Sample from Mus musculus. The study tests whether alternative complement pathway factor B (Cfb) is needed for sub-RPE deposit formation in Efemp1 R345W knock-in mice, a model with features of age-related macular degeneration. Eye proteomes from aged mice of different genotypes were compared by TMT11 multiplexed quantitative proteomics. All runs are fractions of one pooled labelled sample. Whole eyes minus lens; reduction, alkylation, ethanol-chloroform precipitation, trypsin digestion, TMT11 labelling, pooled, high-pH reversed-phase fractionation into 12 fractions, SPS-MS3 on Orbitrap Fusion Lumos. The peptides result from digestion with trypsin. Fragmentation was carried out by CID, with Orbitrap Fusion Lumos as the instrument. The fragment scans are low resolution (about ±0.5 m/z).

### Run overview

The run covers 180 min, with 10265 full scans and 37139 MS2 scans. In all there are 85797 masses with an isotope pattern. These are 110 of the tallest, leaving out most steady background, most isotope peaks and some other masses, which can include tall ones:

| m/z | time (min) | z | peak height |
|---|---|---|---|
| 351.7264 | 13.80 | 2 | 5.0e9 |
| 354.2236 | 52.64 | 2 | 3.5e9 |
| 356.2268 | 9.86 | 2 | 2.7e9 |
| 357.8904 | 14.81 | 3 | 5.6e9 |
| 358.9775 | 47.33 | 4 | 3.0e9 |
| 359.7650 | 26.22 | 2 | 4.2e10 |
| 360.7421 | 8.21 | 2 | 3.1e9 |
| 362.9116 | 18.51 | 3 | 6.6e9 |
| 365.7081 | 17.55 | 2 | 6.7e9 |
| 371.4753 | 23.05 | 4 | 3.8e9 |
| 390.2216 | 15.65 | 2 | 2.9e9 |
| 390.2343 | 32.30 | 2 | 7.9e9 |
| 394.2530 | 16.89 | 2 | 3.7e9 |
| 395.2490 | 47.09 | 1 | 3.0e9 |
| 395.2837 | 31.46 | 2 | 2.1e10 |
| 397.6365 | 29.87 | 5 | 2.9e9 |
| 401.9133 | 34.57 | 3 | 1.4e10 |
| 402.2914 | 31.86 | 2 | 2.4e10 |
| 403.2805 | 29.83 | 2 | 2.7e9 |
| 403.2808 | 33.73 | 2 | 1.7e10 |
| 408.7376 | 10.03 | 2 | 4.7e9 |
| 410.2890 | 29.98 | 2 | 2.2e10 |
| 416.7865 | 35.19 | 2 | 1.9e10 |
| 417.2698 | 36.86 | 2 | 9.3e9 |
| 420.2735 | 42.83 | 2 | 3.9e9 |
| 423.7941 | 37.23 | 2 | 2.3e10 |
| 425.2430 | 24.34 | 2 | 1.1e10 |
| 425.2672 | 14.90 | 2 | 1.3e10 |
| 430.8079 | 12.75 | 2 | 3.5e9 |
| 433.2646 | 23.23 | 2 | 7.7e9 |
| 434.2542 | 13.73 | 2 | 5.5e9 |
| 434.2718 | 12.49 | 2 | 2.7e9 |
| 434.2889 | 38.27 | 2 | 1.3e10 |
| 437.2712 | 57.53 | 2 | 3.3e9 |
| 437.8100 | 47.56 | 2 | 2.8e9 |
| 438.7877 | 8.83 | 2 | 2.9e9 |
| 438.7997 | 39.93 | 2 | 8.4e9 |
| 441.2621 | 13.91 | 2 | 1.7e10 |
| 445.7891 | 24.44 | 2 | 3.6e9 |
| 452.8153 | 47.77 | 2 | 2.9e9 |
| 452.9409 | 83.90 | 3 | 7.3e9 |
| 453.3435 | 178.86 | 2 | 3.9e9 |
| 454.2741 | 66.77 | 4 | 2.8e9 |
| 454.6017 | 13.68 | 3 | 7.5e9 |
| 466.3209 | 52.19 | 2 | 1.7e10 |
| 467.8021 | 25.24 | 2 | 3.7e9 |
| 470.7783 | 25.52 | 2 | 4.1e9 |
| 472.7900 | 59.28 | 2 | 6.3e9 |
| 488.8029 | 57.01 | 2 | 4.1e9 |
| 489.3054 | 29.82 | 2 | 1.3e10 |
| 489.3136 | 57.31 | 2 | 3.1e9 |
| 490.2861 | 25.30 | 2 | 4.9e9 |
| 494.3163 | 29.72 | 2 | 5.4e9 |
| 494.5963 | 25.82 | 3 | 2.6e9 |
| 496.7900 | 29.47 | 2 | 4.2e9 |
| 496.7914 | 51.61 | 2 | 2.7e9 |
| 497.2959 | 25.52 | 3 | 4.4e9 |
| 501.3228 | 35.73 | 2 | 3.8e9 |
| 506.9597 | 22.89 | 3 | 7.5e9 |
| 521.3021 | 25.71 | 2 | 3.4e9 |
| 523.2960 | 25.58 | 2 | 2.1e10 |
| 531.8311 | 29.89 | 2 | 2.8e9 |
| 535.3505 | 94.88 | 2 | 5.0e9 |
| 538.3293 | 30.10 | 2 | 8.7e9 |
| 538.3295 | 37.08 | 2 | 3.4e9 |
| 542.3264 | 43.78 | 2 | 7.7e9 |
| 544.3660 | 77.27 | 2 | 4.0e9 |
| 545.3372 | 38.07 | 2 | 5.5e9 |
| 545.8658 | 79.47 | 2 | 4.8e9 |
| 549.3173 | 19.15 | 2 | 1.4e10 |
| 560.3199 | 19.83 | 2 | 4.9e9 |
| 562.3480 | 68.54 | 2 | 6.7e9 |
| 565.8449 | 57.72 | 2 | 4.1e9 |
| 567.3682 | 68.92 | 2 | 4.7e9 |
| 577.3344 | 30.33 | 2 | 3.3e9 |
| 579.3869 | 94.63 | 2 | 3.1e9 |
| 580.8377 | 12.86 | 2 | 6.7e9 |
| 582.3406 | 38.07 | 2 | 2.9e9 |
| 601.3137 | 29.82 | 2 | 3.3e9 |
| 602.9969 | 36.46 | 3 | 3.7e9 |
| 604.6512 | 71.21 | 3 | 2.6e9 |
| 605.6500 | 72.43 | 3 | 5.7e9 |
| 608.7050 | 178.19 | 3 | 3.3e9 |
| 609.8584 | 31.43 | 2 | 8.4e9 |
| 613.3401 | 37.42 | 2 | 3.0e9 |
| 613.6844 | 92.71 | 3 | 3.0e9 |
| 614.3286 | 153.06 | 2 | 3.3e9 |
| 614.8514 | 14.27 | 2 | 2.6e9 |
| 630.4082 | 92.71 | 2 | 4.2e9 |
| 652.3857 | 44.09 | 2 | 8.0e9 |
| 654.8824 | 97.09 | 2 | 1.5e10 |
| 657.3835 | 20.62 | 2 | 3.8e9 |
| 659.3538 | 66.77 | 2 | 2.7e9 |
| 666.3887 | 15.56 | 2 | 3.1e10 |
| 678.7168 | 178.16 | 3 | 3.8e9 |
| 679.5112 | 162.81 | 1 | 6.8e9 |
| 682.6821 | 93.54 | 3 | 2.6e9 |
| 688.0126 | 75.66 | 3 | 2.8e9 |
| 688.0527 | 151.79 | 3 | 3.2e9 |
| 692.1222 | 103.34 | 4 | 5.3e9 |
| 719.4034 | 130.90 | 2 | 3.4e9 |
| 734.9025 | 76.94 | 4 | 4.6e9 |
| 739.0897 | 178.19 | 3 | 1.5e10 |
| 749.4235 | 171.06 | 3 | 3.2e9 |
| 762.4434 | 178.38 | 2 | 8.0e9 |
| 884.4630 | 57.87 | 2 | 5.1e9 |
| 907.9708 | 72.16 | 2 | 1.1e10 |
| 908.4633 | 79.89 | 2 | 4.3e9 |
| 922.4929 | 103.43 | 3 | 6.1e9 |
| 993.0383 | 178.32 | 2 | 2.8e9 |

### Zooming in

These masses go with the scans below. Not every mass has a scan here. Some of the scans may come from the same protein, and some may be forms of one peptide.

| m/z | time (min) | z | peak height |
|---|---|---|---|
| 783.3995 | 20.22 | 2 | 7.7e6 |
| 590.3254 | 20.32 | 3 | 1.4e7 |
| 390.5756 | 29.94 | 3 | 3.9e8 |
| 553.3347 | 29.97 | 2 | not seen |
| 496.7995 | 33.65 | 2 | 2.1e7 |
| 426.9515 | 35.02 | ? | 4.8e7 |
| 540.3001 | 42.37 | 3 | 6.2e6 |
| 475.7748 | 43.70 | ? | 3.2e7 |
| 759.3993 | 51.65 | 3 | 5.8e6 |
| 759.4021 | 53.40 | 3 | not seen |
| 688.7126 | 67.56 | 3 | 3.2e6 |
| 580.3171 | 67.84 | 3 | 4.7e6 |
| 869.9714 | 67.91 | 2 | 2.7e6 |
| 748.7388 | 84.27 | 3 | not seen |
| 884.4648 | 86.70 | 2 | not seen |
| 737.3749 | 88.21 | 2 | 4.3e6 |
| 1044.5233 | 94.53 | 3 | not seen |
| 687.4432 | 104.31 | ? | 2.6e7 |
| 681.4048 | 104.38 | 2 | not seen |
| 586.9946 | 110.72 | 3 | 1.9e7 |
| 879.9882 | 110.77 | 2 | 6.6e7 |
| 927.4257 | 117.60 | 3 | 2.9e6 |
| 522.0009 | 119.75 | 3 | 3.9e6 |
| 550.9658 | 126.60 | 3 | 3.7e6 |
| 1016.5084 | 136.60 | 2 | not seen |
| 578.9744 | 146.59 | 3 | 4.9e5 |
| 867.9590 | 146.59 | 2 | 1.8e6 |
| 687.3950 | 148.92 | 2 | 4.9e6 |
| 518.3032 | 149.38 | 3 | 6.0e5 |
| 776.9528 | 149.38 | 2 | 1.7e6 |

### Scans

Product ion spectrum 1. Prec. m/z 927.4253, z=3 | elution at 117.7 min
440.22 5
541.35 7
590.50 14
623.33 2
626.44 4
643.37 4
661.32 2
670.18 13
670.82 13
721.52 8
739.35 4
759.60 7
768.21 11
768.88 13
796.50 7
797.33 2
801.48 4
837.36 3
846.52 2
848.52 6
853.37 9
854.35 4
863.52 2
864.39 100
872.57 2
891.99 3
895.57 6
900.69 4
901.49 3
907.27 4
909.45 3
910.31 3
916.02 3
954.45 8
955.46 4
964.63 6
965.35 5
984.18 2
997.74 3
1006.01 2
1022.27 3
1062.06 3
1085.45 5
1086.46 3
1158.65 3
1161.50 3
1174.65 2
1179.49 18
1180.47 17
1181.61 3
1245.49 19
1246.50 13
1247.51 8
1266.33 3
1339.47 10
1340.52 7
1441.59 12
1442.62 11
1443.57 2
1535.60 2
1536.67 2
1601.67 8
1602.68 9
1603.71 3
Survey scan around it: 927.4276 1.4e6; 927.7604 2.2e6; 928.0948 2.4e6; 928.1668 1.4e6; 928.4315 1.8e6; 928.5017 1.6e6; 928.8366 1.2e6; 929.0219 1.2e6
Peak assignments:
- 440.22: b2
- 541.35: b3
- 590.50: y12^2
- 670.18: y13^2
- 721.52: b11^2 or b5-H2O
- 768.21: y15^2
- 801.48: b12^2
- 848.52: y16^2
- 853.37: y9
- 854.35: y9 iso1
- 954.45: y10
- 964.63: b15^2
- 1085.45: b8
- 1086.46: b8 iso1
- 1179.49: y12
- 1180.47: y12 iso1
- 1245.49: b9
- 1246.50: b9 iso1
- 1339.47: y13
- 1340.52: y13 iso1
- 1441.59: b11
- 1442.62: b11 iso1
- 1535.60: y15
- 1536.67: y15 iso1
- 1601.67: b12
- 1602.68: b12 iso1
Leading candidate: [TMT6plex]-PITPTGEC[Carbamidomethyl]C[Carbamidomethyl]PVC[Carbamidomethyl]PQTGGGDTSFGR (fairly confident)
Protein: Collagen alpha-2(V) chain (Col5a2, Q3U962)

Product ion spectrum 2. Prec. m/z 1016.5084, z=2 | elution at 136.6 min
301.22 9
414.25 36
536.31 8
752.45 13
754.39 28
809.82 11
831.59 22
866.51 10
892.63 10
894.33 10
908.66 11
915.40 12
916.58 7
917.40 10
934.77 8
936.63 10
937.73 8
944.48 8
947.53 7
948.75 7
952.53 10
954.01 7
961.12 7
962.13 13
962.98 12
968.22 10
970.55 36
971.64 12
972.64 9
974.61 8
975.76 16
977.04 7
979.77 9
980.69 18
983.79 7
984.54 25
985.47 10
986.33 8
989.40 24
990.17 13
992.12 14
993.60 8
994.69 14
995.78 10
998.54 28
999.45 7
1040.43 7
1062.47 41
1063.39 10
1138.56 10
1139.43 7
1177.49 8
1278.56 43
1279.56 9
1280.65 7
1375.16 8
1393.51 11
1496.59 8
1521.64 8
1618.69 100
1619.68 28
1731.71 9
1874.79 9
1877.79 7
Peak assignments:
- 301.22: b1
- 414.25: b2
- 536.31: y2
- 752.45: y4 or y11-H2O^2
- 754.39: b6
- 809.82: y12^2
- 866.51: y13^2
- 915.40: y5
- 916.58: y5 iso1
- 952.53: b8-H2O
- 970.55: b8
- 971.64: b8 iso1
- 1062.47: y6
- 1063.39: y6 iso1
- 1177.49: y7
- 1278.56: y8
- 1279.56: y8 iso1
- 1393.51: y9
- 1496.59: b12
- 1521.64: y11
- 1618.69: y12
- 1619.68: y12 iso1
- 1731.71: y13
Leading candidate: [TMT6plex]-ALPGADTDFYSEC[Carbamidomethyl]K[TMT6plex] (confident)
Protein: Cytidine and dCMP deaminase domain-containing protein 1 (Cdadc1, Q8BMD5)

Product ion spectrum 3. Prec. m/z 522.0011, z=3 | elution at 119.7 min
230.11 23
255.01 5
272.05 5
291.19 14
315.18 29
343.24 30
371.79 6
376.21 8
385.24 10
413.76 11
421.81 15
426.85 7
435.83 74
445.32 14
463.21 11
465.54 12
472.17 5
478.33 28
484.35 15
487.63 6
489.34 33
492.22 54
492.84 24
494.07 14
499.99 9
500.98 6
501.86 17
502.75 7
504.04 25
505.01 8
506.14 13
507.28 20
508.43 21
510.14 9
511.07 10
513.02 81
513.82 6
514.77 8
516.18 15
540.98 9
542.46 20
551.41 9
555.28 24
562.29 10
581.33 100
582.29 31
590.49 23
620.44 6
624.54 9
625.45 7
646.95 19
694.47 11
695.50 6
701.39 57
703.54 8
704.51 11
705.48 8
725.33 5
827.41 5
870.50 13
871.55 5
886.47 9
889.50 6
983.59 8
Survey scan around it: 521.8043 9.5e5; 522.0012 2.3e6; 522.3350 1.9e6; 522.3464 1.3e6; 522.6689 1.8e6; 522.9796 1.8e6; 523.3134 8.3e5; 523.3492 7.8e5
Peak assignments:
- 272.05: y2
- 371.79: b5^2
- 385.24: y3
- 426.85: b6-H2O^2
- 435.83: b6^2
- 484.35: y4
- 492.22: b7^2
- 516.18: p-H2O^3
- 540.98: b8^2
- 542.46: a3
- 581.33: y5
- 582.29: y5 iso1
- 646.95: b10^2
- 694.47: y6
- 870.50: b6
- 871.55: b6 iso1
- 983.59: b7
Leading candidate: [TMT6plex]-RALATQLPVIPR (confident)
Protein: Oxaloacetate tautomerase Fahd2a, mitochondrial (Fahd2a, Q3TC72)

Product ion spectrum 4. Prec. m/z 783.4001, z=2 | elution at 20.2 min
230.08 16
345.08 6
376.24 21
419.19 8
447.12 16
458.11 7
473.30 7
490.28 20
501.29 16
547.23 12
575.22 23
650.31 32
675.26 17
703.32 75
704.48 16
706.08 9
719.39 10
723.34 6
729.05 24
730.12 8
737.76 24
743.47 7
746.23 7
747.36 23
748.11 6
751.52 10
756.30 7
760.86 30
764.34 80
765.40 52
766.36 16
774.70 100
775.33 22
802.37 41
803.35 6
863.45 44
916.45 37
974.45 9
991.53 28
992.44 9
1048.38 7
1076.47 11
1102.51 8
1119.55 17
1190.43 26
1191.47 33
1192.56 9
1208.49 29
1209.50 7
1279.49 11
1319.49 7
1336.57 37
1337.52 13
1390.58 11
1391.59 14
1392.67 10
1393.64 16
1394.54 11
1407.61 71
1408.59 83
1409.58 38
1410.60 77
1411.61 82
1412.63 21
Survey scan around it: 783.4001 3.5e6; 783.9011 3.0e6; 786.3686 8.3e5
Peak assignments:
- 376.24: y1
- 419.19: a2
- 447.12: b2
- 473.30: y2-NH3
- 490.28: y2
- 547.23: a3
- 575.22: b3
- 650.31: y3
- 703.32: b4
- 704.48: b4 iso1
- 747.36: y4-NH3
- 764.34: y4
- 774.70: p-H2O^2
- 775.33: p-NH3^2
- 802.37: b5
- 803.35: b5 iso1
- 863.45: y5
- 916.45: b6
- 974.45: y6-NH3
- 991.53: y6
- 992.44: y6 iso1
- 1048.38: a7
- 1076.47: b7
- 1102.51: y7-NH3
- 1119.55: y7
- 1190.43: b8
- 1279.49: y8
Leading candidate: [TMT6plex]-GC[Carbamidomethyl]QQVNC[Carbamidomethyl]NK[TMT6plex] (confident)
Protein: Zinc finger CCCH-type antiviral protein 1 (Zc3hav1, Q3UPF5)

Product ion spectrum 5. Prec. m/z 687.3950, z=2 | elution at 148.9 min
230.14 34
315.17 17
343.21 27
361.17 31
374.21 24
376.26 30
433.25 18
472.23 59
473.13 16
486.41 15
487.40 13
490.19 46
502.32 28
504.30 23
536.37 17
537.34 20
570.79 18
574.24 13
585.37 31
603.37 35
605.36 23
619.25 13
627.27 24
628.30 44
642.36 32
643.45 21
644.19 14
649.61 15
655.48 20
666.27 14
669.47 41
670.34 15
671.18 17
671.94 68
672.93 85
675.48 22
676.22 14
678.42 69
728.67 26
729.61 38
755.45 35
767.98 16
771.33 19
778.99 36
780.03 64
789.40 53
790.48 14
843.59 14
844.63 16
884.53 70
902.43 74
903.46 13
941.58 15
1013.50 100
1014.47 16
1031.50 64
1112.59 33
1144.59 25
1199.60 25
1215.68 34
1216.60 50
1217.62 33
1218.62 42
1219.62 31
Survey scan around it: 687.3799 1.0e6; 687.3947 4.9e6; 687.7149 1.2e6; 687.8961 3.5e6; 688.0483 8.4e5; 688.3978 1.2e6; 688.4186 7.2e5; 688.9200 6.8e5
Peak assignments:
- 315.17: a1
- 343.21: b1
- 361.17: y3
- 472.23: b2
- 473.13: b2 iso1
- 490.19: y4
- 585.37: b3
- 619.25: y5
- 642.36: b4
- 678.42: p-H2O^2
- 755.45: b5
- 771.33: y7-H2O
- 789.40: y7
- 790.48: y7 iso1
- 884.53: b6
- 902.43: y8
- 903.46: y8 iso1
- 1013.50: b7
- 1031.50: y9
- 1112.59: b8
- 1199.60: b9
Leading candidate: [TMT6plex]-LELGLEEVSR (confident)
Protein: Retinitis pigmentosa 1-like 1 protein (Rp1l1, Q8CGM2)

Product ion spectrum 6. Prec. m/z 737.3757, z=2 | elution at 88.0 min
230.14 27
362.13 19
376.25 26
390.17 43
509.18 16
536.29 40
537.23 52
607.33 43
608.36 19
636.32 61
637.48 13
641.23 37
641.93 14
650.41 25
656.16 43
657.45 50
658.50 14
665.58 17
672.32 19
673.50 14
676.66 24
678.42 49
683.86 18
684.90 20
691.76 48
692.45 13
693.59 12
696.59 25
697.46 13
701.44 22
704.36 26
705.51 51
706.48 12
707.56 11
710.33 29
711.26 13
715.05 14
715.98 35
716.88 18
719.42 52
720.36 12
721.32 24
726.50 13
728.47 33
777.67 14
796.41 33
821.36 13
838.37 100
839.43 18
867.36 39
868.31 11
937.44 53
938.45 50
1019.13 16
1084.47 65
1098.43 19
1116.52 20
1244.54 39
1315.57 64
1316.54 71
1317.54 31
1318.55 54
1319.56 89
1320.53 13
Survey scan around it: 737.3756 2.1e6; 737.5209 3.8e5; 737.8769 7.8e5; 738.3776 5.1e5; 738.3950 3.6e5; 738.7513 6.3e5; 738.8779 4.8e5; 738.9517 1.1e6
Peak assignments:
- 362.13: a1
- 376.25: y1
- 390.17: b1
- 509.18: a2
- 536.29: y2
- 537.23: b2
- 607.33: y3
- 636.32: b3
- 637.48: b3 iso1
- 678.42: y4
- 728.47: p-H2O^2
- 796.41: b4
- 821.36: y5-NH3
- 838.37: y5
- 839.43: y5 iso1
- 867.36: b5
- 868.31: b5 iso1
- 937.44: y6
- 1084.47: y7
- 1098.43: b7
Leading candidate: [TMT6plex]-C[Carbamidomethyl]FVC[Carbamidomethyl]AAC[Carbamidomethyl]K[TMT6plex] (confident)
Protein: Isoform 2 of LIM domain-binding protein 3 (Ldb3, Q9JKS4-2) (or a close relative)

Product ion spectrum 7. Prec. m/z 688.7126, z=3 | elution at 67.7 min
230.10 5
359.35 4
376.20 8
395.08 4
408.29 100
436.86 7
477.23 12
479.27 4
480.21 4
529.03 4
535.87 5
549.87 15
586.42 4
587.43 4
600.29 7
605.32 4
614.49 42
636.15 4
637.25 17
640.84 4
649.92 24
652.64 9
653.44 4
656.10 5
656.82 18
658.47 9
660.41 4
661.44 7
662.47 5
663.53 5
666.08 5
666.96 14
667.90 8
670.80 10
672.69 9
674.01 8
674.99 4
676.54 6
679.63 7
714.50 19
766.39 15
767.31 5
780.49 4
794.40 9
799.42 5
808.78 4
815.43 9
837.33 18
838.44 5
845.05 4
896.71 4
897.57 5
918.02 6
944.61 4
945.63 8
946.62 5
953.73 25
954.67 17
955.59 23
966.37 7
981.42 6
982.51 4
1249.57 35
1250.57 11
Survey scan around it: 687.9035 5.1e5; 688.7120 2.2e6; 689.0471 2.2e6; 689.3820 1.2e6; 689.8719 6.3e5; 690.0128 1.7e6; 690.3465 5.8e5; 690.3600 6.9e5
Peak assignments:
- 376.20: y1
- 408.29: b3^2
- 436.86: b4^2
- 477.23: y2
- 549.87: b6^2
- 614.49: b7^2
- 637.25: y3
- 649.92: b8^2
- 714.50: b9^2
- 766.39: y4
- 767.31: y4 iso1
- 794.40: b10^2
- 815.43: b3
- 837.33: y5
- 838.44: y5 iso1
- 845.05: b11^2
- 966.37: y6
- 1249.57: y9
- 1250.57: y9 iso1
Leading candidate: [TMT6plex]-K[TMT6plex]LDGPEEAEC[Carbamidomethyl]TK[TMT6plex] (confident)
Protein: Beta-2-glycoprotein 1 (Apoh, Q01339)

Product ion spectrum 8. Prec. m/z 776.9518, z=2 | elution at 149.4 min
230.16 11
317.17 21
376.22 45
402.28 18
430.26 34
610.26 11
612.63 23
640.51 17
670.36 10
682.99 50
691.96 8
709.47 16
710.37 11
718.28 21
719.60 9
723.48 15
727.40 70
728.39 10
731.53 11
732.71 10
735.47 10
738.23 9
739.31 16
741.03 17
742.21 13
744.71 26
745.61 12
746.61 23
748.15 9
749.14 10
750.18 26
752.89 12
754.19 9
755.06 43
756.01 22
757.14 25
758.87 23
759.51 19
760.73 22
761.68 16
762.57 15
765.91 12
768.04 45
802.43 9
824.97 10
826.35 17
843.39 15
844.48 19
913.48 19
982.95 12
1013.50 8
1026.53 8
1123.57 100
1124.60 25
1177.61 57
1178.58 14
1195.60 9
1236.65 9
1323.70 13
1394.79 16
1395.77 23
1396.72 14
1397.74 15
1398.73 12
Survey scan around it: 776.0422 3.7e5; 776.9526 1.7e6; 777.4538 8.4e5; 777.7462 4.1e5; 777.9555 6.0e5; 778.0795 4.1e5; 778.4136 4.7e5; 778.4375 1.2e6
Peak assignments:
- 317.17: b1
- 376.22: y1
- 402.28: a2
- 430.26: b2
- 640.51: b4
- 709.47: b5-H2O
- 727.40: b5
- 728.39: b5 iso1
- 739.31: y4
- 768.04: p-H2O^2
- 826.35: y5
- 913.48: y6
- 1026.53: y7
- 1123.57: y8
- 1124.60: y8 iso1
- 1177.61: b9
- 1178.58: b9 iso1
- 1236.65: y9
Leading candidate: [TMT6plex]-SLPLSSTFDK[TMT6plex] (confident)
Protein: Syntabulin (Sybu, Q8BHS8)

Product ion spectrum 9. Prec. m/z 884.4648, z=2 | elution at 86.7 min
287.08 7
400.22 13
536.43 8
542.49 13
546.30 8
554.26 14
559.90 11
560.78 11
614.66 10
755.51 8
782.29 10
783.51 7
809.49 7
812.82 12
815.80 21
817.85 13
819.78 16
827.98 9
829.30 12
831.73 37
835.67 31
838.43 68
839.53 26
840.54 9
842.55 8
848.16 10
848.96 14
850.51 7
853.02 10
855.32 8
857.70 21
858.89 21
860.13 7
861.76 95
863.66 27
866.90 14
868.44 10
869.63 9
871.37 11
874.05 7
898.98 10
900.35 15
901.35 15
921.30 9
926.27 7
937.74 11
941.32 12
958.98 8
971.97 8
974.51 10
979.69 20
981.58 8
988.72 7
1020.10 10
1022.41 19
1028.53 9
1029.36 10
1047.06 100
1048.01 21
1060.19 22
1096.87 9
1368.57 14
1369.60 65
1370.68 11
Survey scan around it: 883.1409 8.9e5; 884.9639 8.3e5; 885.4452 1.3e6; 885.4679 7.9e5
Peak assignments: nothing assigned
Leading candidate: unassigned

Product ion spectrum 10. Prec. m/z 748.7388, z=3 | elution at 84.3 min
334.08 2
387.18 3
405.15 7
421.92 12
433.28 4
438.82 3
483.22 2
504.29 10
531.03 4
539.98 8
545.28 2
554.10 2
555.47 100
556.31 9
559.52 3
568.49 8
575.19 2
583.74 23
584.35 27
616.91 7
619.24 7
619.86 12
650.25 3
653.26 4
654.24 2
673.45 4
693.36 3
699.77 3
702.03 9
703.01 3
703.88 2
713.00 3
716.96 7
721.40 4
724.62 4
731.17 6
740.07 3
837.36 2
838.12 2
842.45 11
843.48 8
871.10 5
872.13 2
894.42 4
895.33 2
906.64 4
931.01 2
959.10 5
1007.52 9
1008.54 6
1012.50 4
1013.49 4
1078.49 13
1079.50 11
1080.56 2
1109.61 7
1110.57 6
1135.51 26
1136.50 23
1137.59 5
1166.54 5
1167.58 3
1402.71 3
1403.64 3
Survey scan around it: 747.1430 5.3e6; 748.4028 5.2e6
Peak assignments:
- 433.28: y2
- 483.22: b3
- 539.98: b10^2
- 555.47: y10^2
- 568.49: b11^2
- 583.74: y11^2
- 616.91: b12^2
- 653.26: b5
- 740.07: y15^2
- 837.36: b7
- 894.42: b8
- 895.33: b8 iso1
- 906.64: b19^2
- 1012.50: y9
- 1078.49: b10
- 1079.50: b10 iso1
- 1109.61: y10
- 1110.57: y10 iso1
- 1135.51: b11
- 1136.50: b11 iso1
- 1166.54: y11
- 1167.58: y11 iso1
Leading candidate: [TMT6plex]-VGPP[Oxidation]GP[Oxidation]AGAP[Oxidation]GPAGPAGEPGK[TMT6plex] (doubtful) or [TMT6plex]-VGP[Oxidation]P[Oxidation]GPAGAP[Oxidation]GPAGPAGEPGK[TMT6plex] (doubtful)
These differ only in where the modification sits.
Protein: Collagen alpha-2(V) chain (Col5a2, Q3U962), if the peptide is right

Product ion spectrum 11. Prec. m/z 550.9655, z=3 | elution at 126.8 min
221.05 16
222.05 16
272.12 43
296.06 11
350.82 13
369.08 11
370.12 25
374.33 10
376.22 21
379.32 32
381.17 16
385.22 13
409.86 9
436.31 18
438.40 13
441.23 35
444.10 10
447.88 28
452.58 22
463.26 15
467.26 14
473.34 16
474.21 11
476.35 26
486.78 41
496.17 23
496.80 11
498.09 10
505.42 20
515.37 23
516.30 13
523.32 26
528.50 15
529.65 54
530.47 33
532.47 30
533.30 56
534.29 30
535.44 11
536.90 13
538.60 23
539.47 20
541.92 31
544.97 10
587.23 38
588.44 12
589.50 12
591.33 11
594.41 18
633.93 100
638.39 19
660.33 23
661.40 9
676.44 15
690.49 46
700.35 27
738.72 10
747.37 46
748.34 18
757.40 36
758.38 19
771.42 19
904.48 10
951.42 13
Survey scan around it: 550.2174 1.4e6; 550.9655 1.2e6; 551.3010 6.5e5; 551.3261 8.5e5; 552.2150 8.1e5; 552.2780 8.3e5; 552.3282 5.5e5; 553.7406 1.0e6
Peak assignments:
- 272.12: y2
- 374.33: y6^2
- 379.32: b6^2
- 385.22: y3
- 447.88: y7^2
- 476.35: y8^2
- 496.17: b8^2
- 544.97: p-H2O^3
- 587.23: b4
- 633.93: b10^2
- 660.33: y5
- 661.40: y5 iso1
- 690.49: b11^2
- 700.35: b5
- 747.37: y6
- 748.34: y6 iso1
- 757.40: b6
- 758.38: b6 iso1
- 904.48: b7
- 951.42: y8
Leading candidate: [TMT6plex]-TNAALGFSQM[Oxidation]LPR (confident)
Protein: Mitochondrial inner membrane m-AAA protease component paraplegin (Spg7, Q3ULF4)

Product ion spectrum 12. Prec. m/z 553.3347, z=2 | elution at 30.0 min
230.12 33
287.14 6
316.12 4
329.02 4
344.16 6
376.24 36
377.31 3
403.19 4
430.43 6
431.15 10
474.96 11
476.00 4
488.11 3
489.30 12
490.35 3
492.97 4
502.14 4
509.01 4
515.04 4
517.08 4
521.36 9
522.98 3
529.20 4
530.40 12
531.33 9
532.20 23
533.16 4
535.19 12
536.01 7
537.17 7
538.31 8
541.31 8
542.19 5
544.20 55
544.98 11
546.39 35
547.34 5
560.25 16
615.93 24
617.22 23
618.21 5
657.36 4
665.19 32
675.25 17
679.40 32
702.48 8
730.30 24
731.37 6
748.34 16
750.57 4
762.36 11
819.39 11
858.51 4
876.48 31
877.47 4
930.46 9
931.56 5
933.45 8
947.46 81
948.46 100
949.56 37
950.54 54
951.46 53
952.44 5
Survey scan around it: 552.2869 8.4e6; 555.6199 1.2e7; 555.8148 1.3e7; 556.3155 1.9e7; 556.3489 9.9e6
Peak assignments:
- 287.14: b1
- 316.12: a2
- 344.16: b2
- 376.24: y1
- 377.31: y1 iso1
- 403.19: a3
- 431.15: b3
- 489.30: y2
- 490.35: y2 iso1
- 529.20: y3-NH3
- 532.20: a4
- 544.20: p-H2O^2
- 546.39: y3
- 547.34: y3 iso1
- 560.25: b4
- 617.22: b5
- 618.21: b5 iso1
- 657.36: y4-H2O
- 675.25: y4
- 730.30: b6
- 731.37: b6 iso1
- 762.36: y5
- 819.39: y6
Leading candidate: [TMT6plex]-GGSEGLK[TMT6plex] (confident)
Protein: Insulin receptor substrate 2 (Irs2, P81122)

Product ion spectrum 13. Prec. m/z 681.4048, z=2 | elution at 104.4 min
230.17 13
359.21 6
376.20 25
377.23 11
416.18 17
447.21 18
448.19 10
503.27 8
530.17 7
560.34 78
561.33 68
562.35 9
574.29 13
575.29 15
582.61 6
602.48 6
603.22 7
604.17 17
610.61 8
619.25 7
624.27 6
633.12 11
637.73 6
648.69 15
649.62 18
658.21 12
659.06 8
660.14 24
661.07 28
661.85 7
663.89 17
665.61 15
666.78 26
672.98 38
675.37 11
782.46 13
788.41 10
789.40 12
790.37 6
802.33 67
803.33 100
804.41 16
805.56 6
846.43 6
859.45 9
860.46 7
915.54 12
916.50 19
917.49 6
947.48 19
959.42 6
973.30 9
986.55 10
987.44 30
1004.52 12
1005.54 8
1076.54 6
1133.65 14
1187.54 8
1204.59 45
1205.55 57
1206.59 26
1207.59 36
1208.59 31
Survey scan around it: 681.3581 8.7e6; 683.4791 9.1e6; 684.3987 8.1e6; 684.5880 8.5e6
Peak assignments:
- 359.21: y1-NH3
- 376.20: y1
- 416.18: b2
- 447.21: y2
- 503.27: b3
- 560.34: y3
- 574.29: b4
- 675.37: y4
- 788.41: y5
- 802.33: b6
- 859.45: y6
- 915.54: b7
- 986.55: b8
Leading candidate: [TMT6plex]-GESALDLAK[TMT6plex] (fairly confident)
Protein: Palmitoyltransferase ZDHHC17 (Zdhhc17, Q80TN5)

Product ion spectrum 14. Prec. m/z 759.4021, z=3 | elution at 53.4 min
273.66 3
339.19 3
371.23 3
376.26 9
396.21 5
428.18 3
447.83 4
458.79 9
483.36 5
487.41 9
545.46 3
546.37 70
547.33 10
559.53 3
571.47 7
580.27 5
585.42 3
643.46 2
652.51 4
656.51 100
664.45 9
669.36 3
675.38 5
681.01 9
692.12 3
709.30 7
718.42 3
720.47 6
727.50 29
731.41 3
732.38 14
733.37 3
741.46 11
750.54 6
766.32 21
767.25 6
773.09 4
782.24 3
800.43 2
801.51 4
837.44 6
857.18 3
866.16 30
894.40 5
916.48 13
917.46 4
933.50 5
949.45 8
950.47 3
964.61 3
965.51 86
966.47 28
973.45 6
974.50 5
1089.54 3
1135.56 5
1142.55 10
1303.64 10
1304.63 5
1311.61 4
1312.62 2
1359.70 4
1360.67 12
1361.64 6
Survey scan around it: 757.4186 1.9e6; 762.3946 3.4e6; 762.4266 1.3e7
Peak assignments:
- 273.66: y3^2
- 376.26: y1
- 458.79: y7^2
- 487.41: y8^2
- 546.37: y3
- 547.33: y3 iso1
- 571.47: y10^2
- 652.51: b13^2
- 656.51: y12^2
- 669.36: b5
- 675.38: y4
- 681.01: b14^2
- 720.47: y14^2
- 732.38: y5
- 733.37: y5 iso1
- 766.32: b6
- 767.25: b6 iso1
- 801.51: b17^2
- 837.44: b7
- 866.16: b18^2
- 894.40: b8
- 916.48: y7
- 917.46: y7 iso1
- 965.51: b9
- 966.47: b9 iso1
- 973.45: y8
- 1135.56: b11
- 1303.64: b13
- 1304.63: b13 iso1
- 1311.61: y12
- 1312.62: y12 iso1
- 1360.67: b14
- 1361.64: b14 iso1
Leading candidate: [TMT6plex]-VGP[Oxidation]P[Oxidation]GPAGAP[Oxidation]GPAGP[Oxidation]AGEP[Oxidation]GK[TMT6plex] (tentative) or [TMT6plex]-VGPP[Oxidation]GP[Oxidation]AGAP[Oxidation]GPAGP[Oxidation]AGEP[Oxidation]GK[TMT6plex] (doubtful)
These differ only in where the modification sits.
Protein: Collagen alpha-2(V) chain (Col5a2, Q3U962), if the peptide is right

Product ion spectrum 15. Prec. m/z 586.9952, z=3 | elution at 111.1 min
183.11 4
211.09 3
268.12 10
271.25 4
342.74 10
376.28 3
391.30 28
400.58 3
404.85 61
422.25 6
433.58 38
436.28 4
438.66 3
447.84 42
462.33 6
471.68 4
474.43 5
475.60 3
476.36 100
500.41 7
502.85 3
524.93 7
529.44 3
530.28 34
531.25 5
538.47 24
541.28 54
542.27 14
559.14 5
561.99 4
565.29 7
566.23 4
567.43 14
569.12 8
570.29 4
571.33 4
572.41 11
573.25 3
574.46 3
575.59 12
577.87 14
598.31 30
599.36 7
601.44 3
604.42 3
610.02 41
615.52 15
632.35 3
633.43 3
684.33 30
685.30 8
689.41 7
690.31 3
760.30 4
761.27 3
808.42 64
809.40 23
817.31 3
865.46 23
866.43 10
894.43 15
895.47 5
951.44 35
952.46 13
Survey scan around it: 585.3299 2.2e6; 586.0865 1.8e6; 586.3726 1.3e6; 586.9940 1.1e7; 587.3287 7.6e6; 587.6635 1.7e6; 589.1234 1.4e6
Peak assignments:
- 342.74: b5^2
- 391.30: b6^2
- 404.85: y8^2
- 433.58: y9^2
- 447.84: b7^2
- 476.36: b8^2
- 524.93: b9^2
- 530.28: b3
- 531.25: b3 iso1
- 538.47: y11^2
- 541.28: y5
- 542.27: y5 iso1
- 572.41: b10-H2O^2
- 598.31: y6
- 610.02: b11^2
- 615.52: y13^2
- 684.33: b5
- 685.30: b5 iso1
- 808.42: y8
- 809.40: y8 iso1
- 865.46: y9
- 866.43: y9 iso1
- 894.43: b7
- 895.47: b7 iso1
- 951.44: b8
- 952.46: b8 iso1
Leading candidate: [TMT6plex]-EGNPGPLGPIGPP[Oxidation]GVR (doubtful)
Protein: Collagen alpha-2(V) chain (Col5a2, Q3U962), if the peptide is right

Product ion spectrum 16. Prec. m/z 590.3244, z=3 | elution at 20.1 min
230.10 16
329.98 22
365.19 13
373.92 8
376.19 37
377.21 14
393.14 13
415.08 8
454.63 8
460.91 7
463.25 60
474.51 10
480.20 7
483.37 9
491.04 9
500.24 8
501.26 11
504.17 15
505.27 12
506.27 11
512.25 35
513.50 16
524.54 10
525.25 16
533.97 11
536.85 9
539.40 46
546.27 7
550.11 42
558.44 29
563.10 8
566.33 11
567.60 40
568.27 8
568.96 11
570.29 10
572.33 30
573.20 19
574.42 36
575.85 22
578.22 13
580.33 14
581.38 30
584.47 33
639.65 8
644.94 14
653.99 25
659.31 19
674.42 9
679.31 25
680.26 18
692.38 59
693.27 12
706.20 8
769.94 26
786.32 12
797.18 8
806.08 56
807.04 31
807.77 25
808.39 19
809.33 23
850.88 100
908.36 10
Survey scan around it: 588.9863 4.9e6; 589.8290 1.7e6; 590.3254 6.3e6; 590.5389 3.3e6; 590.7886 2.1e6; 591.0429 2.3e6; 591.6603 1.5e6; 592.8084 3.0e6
Peak assignments:
- 376.19: y1
- 454.63: y6^2
- 463.25: y2
- 483.37: b2
- 539.40: b7^2
- 584.47: p-H2O^3
- 644.94: b9-H2O^2
- 653.99: b9^2
- 692.38: y4
- 693.27: y4 iso1
- 908.36: y6
Leading candidate: [TMT6plex]-RPQYSSETQSK[TMT6plex] (confident)
Protein: Myopalladin (Mypn, Q5DTJ9)

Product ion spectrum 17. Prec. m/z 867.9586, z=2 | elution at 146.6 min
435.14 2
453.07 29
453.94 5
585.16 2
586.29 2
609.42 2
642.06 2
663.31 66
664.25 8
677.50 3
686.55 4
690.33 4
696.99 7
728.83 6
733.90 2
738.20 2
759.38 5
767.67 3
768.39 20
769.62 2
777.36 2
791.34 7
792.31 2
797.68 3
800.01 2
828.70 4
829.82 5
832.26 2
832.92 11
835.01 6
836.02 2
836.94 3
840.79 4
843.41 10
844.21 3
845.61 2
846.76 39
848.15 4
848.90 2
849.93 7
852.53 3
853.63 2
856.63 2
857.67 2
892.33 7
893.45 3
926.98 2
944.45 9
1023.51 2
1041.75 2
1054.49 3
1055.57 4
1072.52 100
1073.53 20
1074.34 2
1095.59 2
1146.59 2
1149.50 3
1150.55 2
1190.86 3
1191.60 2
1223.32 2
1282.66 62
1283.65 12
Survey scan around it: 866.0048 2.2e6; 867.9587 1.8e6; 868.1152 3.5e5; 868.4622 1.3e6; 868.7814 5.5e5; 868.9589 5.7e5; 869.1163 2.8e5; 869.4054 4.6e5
Peak assignments:
- 435.14: y4-H2O
- 453.07: y4
- 453.94: y4 iso1
- 586.29: b4
- 663.31: y6
- 664.25: y6 iso1
- 791.34: y7
- 792.31: y7 iso1
- 843.41: b7
- 892.33: y8
- 893.45: y8 iso1
- 944.45: b8
- 1054.49: b9-H2O
- 1055.57: b9-NH3
- 1072.52: b9
- 1073.53: b9 iso1
- 1149.50: y11
- 1150.55: y11 iso1
- 1282.66: b11
- 1283.65: b11 iso1
Leading candidate: [TMT6plex]-GEAVGSITQPLPSSY (fairly confident)
Protein: Oxysterol-binding protein-related protein 8 (Osbpl8, B9EJ86)

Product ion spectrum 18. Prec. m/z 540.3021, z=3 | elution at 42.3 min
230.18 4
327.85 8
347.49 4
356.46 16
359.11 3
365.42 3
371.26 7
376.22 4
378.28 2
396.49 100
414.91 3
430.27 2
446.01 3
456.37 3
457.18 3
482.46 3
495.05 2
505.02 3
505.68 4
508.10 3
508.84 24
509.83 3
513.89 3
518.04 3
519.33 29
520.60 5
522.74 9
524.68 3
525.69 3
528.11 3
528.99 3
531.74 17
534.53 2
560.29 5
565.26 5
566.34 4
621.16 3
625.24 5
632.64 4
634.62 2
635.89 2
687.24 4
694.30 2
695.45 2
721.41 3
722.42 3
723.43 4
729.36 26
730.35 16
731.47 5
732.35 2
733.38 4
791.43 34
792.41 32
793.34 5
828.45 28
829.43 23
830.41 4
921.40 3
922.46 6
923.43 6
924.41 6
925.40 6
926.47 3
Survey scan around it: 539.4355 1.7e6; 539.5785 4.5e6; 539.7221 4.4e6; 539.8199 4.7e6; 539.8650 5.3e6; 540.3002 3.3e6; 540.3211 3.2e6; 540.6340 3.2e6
Peak assignments:
- 371.26: y3
- 396.49: y7^2
- 508.84: y10-H2O^2
- 565.26: y5
- 694.30: y6
- 729.36: b5
- 791.43: y7
- 828.45: b6
Leading candidate: [TMT6plex]-LQNSGVPEGHPVR (fairly confident)
Protein: Myopalladin (Mypn, Q5DTJ9)

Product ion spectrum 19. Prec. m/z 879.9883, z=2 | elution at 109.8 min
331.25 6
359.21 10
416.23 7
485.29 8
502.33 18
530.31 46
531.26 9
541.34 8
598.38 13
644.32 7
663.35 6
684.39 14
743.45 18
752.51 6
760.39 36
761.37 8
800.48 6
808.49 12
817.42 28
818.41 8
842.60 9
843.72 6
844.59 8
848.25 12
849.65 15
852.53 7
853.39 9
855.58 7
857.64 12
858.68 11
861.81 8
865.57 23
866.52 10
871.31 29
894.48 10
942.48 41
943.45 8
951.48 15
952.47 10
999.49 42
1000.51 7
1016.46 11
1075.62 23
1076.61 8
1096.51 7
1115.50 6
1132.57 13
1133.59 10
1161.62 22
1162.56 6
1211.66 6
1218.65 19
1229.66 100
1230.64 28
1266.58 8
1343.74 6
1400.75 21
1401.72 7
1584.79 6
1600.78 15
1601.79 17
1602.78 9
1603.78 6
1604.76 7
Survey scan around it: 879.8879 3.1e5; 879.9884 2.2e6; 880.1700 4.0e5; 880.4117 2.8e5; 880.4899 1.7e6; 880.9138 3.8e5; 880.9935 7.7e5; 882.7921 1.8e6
Peak assignments:
- 359.21: b1
- 416.23: b2
- 502.33: a3
- 530.31: b3
- 531.26: b3 iso1
- 541.34: y5
- 598.38: y6
- 684.39: b5
- 808.49: y8
- 865.57: y9
- 871.31: p-H2O^2
- 894.48: b7
- 951.48: b8
- 952.47: b8 iso1
- 1075.62: y11
- 1076.61: y11 iso1
- 1132.57: y12
- 1133.59: y12 iso1
- 1161.62: b10
- 1162.56: b10 iso1
- 1211.66: y13-H2O
- 1218.65: b11
- 1229.66: y13
- 1230.64: y13 iso1
- 1343.74: y14
- 1400.75: y15
- 1401.72: y15 iso1
- 1584.79: b15
Leading candidate: [TMT6plex]-EGNPGPLGPIGPP[Oxidation]GVR (leaning)
Protein: Collagen alpha-2(V) chain (Col5a2, Q3U962), if the peptide is right

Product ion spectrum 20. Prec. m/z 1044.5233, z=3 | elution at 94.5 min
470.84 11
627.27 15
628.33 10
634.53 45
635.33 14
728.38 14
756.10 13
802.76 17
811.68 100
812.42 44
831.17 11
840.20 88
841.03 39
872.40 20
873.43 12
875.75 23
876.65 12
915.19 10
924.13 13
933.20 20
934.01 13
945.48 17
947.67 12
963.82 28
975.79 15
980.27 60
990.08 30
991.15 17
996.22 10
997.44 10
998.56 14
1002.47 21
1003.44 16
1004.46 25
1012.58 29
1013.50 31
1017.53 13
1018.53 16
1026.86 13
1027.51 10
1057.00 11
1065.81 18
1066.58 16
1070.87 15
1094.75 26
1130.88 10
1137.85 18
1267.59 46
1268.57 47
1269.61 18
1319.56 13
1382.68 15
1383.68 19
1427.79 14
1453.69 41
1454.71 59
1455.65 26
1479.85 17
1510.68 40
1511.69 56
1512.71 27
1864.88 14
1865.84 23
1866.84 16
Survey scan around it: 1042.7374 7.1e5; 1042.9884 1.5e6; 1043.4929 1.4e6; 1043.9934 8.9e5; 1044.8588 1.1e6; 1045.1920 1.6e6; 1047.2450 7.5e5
Peak assignments:
- 627.27: y6
- 634.53: y13^2
- 728.38: y7
- 756.10: b16^2
- 811.68: y17^2
- 840.20: y18^2
- 872.40: y9
- 873.43: y9 iso1
- 875.75: y19^2
- 924.13: b20-H2O^2
- 933.20: b20^2
- 945.48: b9
- 1002.47: b10
- 1003.44: b10 iso1
- 1065.81: y23^2
- 1130.88: b24^2
- 1137.85: y25^2
- 1267.59: y13
- 1382.68: b14
- 1453.69: b15
- 1510.68: b16
- 1864.88: b20
Leading candidate: [TMT6plex]-GPTGSAGTSGPP[Oxidation]GLAGPP[Oxidation]GSP[Oxidation]GPQGSTGPQGIR (doubtful) or [TMT6plex]-GPTGSAGTSGPP[Oxidation]GLAGP[Oxidation]PGSP[Oxidation]GPQGSTGPQGIR (doubtful)
These differ only in where the modification sits.
Protein: Collagen alpha-2(V) chain (Col5a2, Q3U962), if the peptide is right

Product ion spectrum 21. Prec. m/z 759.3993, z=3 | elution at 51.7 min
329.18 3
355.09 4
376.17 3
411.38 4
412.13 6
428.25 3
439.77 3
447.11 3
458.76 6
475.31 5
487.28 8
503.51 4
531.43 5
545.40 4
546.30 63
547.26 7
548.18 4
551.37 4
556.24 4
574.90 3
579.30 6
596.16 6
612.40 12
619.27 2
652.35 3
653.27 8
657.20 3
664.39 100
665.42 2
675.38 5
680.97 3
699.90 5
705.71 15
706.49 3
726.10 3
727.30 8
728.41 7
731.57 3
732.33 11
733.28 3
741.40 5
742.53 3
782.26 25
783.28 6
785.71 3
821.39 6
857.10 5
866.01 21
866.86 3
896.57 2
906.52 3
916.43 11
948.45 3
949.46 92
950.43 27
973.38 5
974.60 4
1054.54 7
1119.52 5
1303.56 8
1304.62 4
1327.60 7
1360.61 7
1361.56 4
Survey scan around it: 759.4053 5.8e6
Peak assignments:
- 329.18: b1
- 376.17: y1
- 487.28: y8^2
- 546.30: y3
- 547.26: y3 iso1
- 652.35: b13^2
- 653.27: b5
- 664.39: y12^2
- 675.38: y4
- 680.97: b14^2
- 699.90: y13^2
- 732.33: y5
- 733.28: y5 iso1
- 821.39: b7
- 866.01: b18^2
- 916.43: y7
- 949.46: b9
- 950.43: b9 iso1
- 973.38: y8
- 1119.52: b11
- 1303.56: b13
- 1304.62: b13 iso1
- 1327.60: y12
- 1360.61: b14
- 1361.56: b14 iso1
Leading candidate: [TMT6plex]-VGPP[Oxidation]GPAGAP[Oxidation]GP[Oxidation]AGP[Oxidation]AGEP[Oxidation]GK[TMT6plex] (leaning)
Protein: Collagen alpha-2(V) chain (Col5a2, Q3U962), if the peptide is right

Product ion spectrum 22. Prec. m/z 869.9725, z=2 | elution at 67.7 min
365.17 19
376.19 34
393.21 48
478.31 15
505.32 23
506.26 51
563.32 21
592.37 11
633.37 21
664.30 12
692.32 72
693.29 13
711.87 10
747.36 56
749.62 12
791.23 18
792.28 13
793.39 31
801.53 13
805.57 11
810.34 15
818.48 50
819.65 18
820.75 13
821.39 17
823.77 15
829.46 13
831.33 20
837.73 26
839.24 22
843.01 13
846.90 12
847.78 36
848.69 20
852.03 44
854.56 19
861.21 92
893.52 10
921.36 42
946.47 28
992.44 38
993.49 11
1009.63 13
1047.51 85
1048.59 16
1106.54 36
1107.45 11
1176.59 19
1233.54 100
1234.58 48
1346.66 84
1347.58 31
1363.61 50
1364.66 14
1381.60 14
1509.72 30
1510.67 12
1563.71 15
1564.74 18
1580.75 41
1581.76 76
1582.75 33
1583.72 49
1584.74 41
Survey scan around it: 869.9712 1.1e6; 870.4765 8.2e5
Peak assignments:
- 365.17: a1
- 376.19: y1
- 393.21: b1
- 478.31: a2
- 505.32: y2
- 506.26: b2
- 563.32: b3
- 633.37: y3
- 664.30: a4
- 692.32: b4
- 693.29: b4 iso1
- 747.36: y4
- 793.39: b5
- 818.48: y5
- 819.65: y5 iso1
- 861.21: p-H2O^2
- 921.36: b6
- 946.47: y6
- 992.44: b7
- 993.49: b7 iso1
- 1047.51: y7
- 1048.59: y7 iso1
- 1106.54: b8
- 1107.45: b8 iso1
- 1176.59: y8
- 1233.54: y9
- 1346.66: y10
- 1347.58: y10 iso1
- 1363.61: b10
- 1364.66: b10 iso1
Leading candidate: [TMT6plex]-YLGETQANQEK[TMT6plex] (confident)
Protein: Monoacylglycerol lipase ABHD2 (Abhd2, Q9QXM0)

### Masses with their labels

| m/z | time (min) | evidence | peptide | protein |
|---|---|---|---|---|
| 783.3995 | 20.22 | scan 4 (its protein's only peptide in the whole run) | [TMT6plex]-GC[Carbamidomethyl]QQVNC[Carbamidomethyl]NK[TMT6plex] | Zc3hav1 (rests on one peptide) |
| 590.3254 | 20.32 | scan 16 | [TMT6plex]-RPQYSSETQSK[TMT6plex] | Mypn |
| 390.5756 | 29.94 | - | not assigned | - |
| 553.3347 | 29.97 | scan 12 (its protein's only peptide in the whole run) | [TMT6plex]-GGSEGLK[TMT6plex] | Irs2 (rests on one peptide) |
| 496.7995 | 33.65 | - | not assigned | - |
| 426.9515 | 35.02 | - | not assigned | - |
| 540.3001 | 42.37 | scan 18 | [TMT6plex]-LQNSGVPEGHPVR | Mypn |
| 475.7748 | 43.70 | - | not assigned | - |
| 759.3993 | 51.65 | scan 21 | [TMT6plex]-VGPP[Oxidation]GPAGAP[Oxidation]GP[Oxidation]AGP[Oxidation]AGEP[Oxidation]GK[TMT6plex] (uncertain) | Col5a2, if the peptide is right |
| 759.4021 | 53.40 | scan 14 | [TMT6plex]-VGP[Oxidation]P[Oxidation]GPAGAP[Oxidation]GPAGP[Oxidation]AGEP[Oxidation]GK[TMT6plex] (uncertain) | Col5a2, if the peptide is right |
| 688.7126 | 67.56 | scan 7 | [TMT6plex]-K[TMT6plex]LDGPEEAEC[Carbamidomethyl]TK[TMT6plex] | Apoh |
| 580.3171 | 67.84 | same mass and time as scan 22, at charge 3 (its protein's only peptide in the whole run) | [TMT6plex]-YLGETQANQEK[TMT6plex] | Abhd2 (rests on one peptide) |
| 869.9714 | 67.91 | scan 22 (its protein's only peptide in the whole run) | [TMT6plex]-YLGETQANQEK[TMT6plex] | Abhd2 (rests on one peptide) |
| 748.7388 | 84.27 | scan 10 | [TMT6plex]-VGPP[Oxidation]GP[Oxidation]AGAP[Oxidation]GPAGPAGEPGK[TMT6plex] (only a guess) | Col5a2, if the peptide is right |
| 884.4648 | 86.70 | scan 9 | not assigned | - |
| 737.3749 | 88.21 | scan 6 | [TMT6plex]-C[Carbamidomethyl]FVC[Carbamidomethyl]AAC[Carbamidomethyl]K[TMT6plex] | Ldb3 (or a close relative) |
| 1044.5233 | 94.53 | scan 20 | [TMT6plex]-GPTGSAGTSGPP[Oxidation]GLAGPP[Oxidation]GSP[Oxidation]GPQGSTGPQGIR (only a guess) | Col5a2, if the peptide is right |
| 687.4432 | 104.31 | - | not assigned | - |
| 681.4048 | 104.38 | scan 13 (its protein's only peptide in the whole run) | [TMT6plex]-GESALDLAK[TMT6plex] | Zdhhc17 (rests on one peptide) |
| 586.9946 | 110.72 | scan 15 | [TMT6plex]-EGNPGPLGPIGPP[Oxidation]GVR (only a guess) | Col5a2, if the peptide is right |
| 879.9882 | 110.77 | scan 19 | [TMT6plex]-EGNPGPLGPIGPP[Oxidation]GVR (uncertain) | Col5a2, if the peptide is right |
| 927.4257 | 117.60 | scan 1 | [TMT6plex]-PITPTGEC[Carbamidomethyl]C[Carbamidomethyl]PVC[Carbamidomethyl]PQTGGGDTSFGR | Col5a2 |
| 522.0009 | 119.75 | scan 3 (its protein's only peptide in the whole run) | [TMT6plex]-RALATQLPVIPR | Fahd2a (rests on one peptide) |
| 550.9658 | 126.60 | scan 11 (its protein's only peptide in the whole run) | [TMT6plex]-TNAALGFSQM[Oxidation]LPR | Spg7 (rests on one peptide) |
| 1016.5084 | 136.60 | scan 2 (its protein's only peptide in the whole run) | [TMT6plex]-ALPGADTDFYSEC[Carbamidomethyl]K[TMT6plex] | Cdadc1 (rests on one peptide) |
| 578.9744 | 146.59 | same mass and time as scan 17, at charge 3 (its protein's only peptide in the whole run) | [TMT6plex]-GEAVGSITQPLPSSY | Osbpl8 (rests on one peptide) |
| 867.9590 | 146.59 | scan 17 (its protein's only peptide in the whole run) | [TMT6plex]-GEAVGSITQPLPSSY | Osbpl8 (rests on one peptide) |
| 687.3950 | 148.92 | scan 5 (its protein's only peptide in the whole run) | [TMT6plex]-LELGLEEVSR | Rp1l1 (rests on one peptide) |
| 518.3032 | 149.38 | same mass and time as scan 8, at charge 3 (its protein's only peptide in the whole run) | [TMT6plex]-SLPLSSTFDK[TMT6plex] | Sybu (rests on one peptide) |
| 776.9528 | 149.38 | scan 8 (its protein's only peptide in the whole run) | [TMT6plex]-SLPLSSTFDK[TMT6plex] | Sybu (rests on one peptide) |

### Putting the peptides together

- Scans 16 and 18: 2 peptides of Myopalladin (Mypn, Q5DTJ9). These scans cover residues 135-145 and 1173-1185 of its 1315 residues.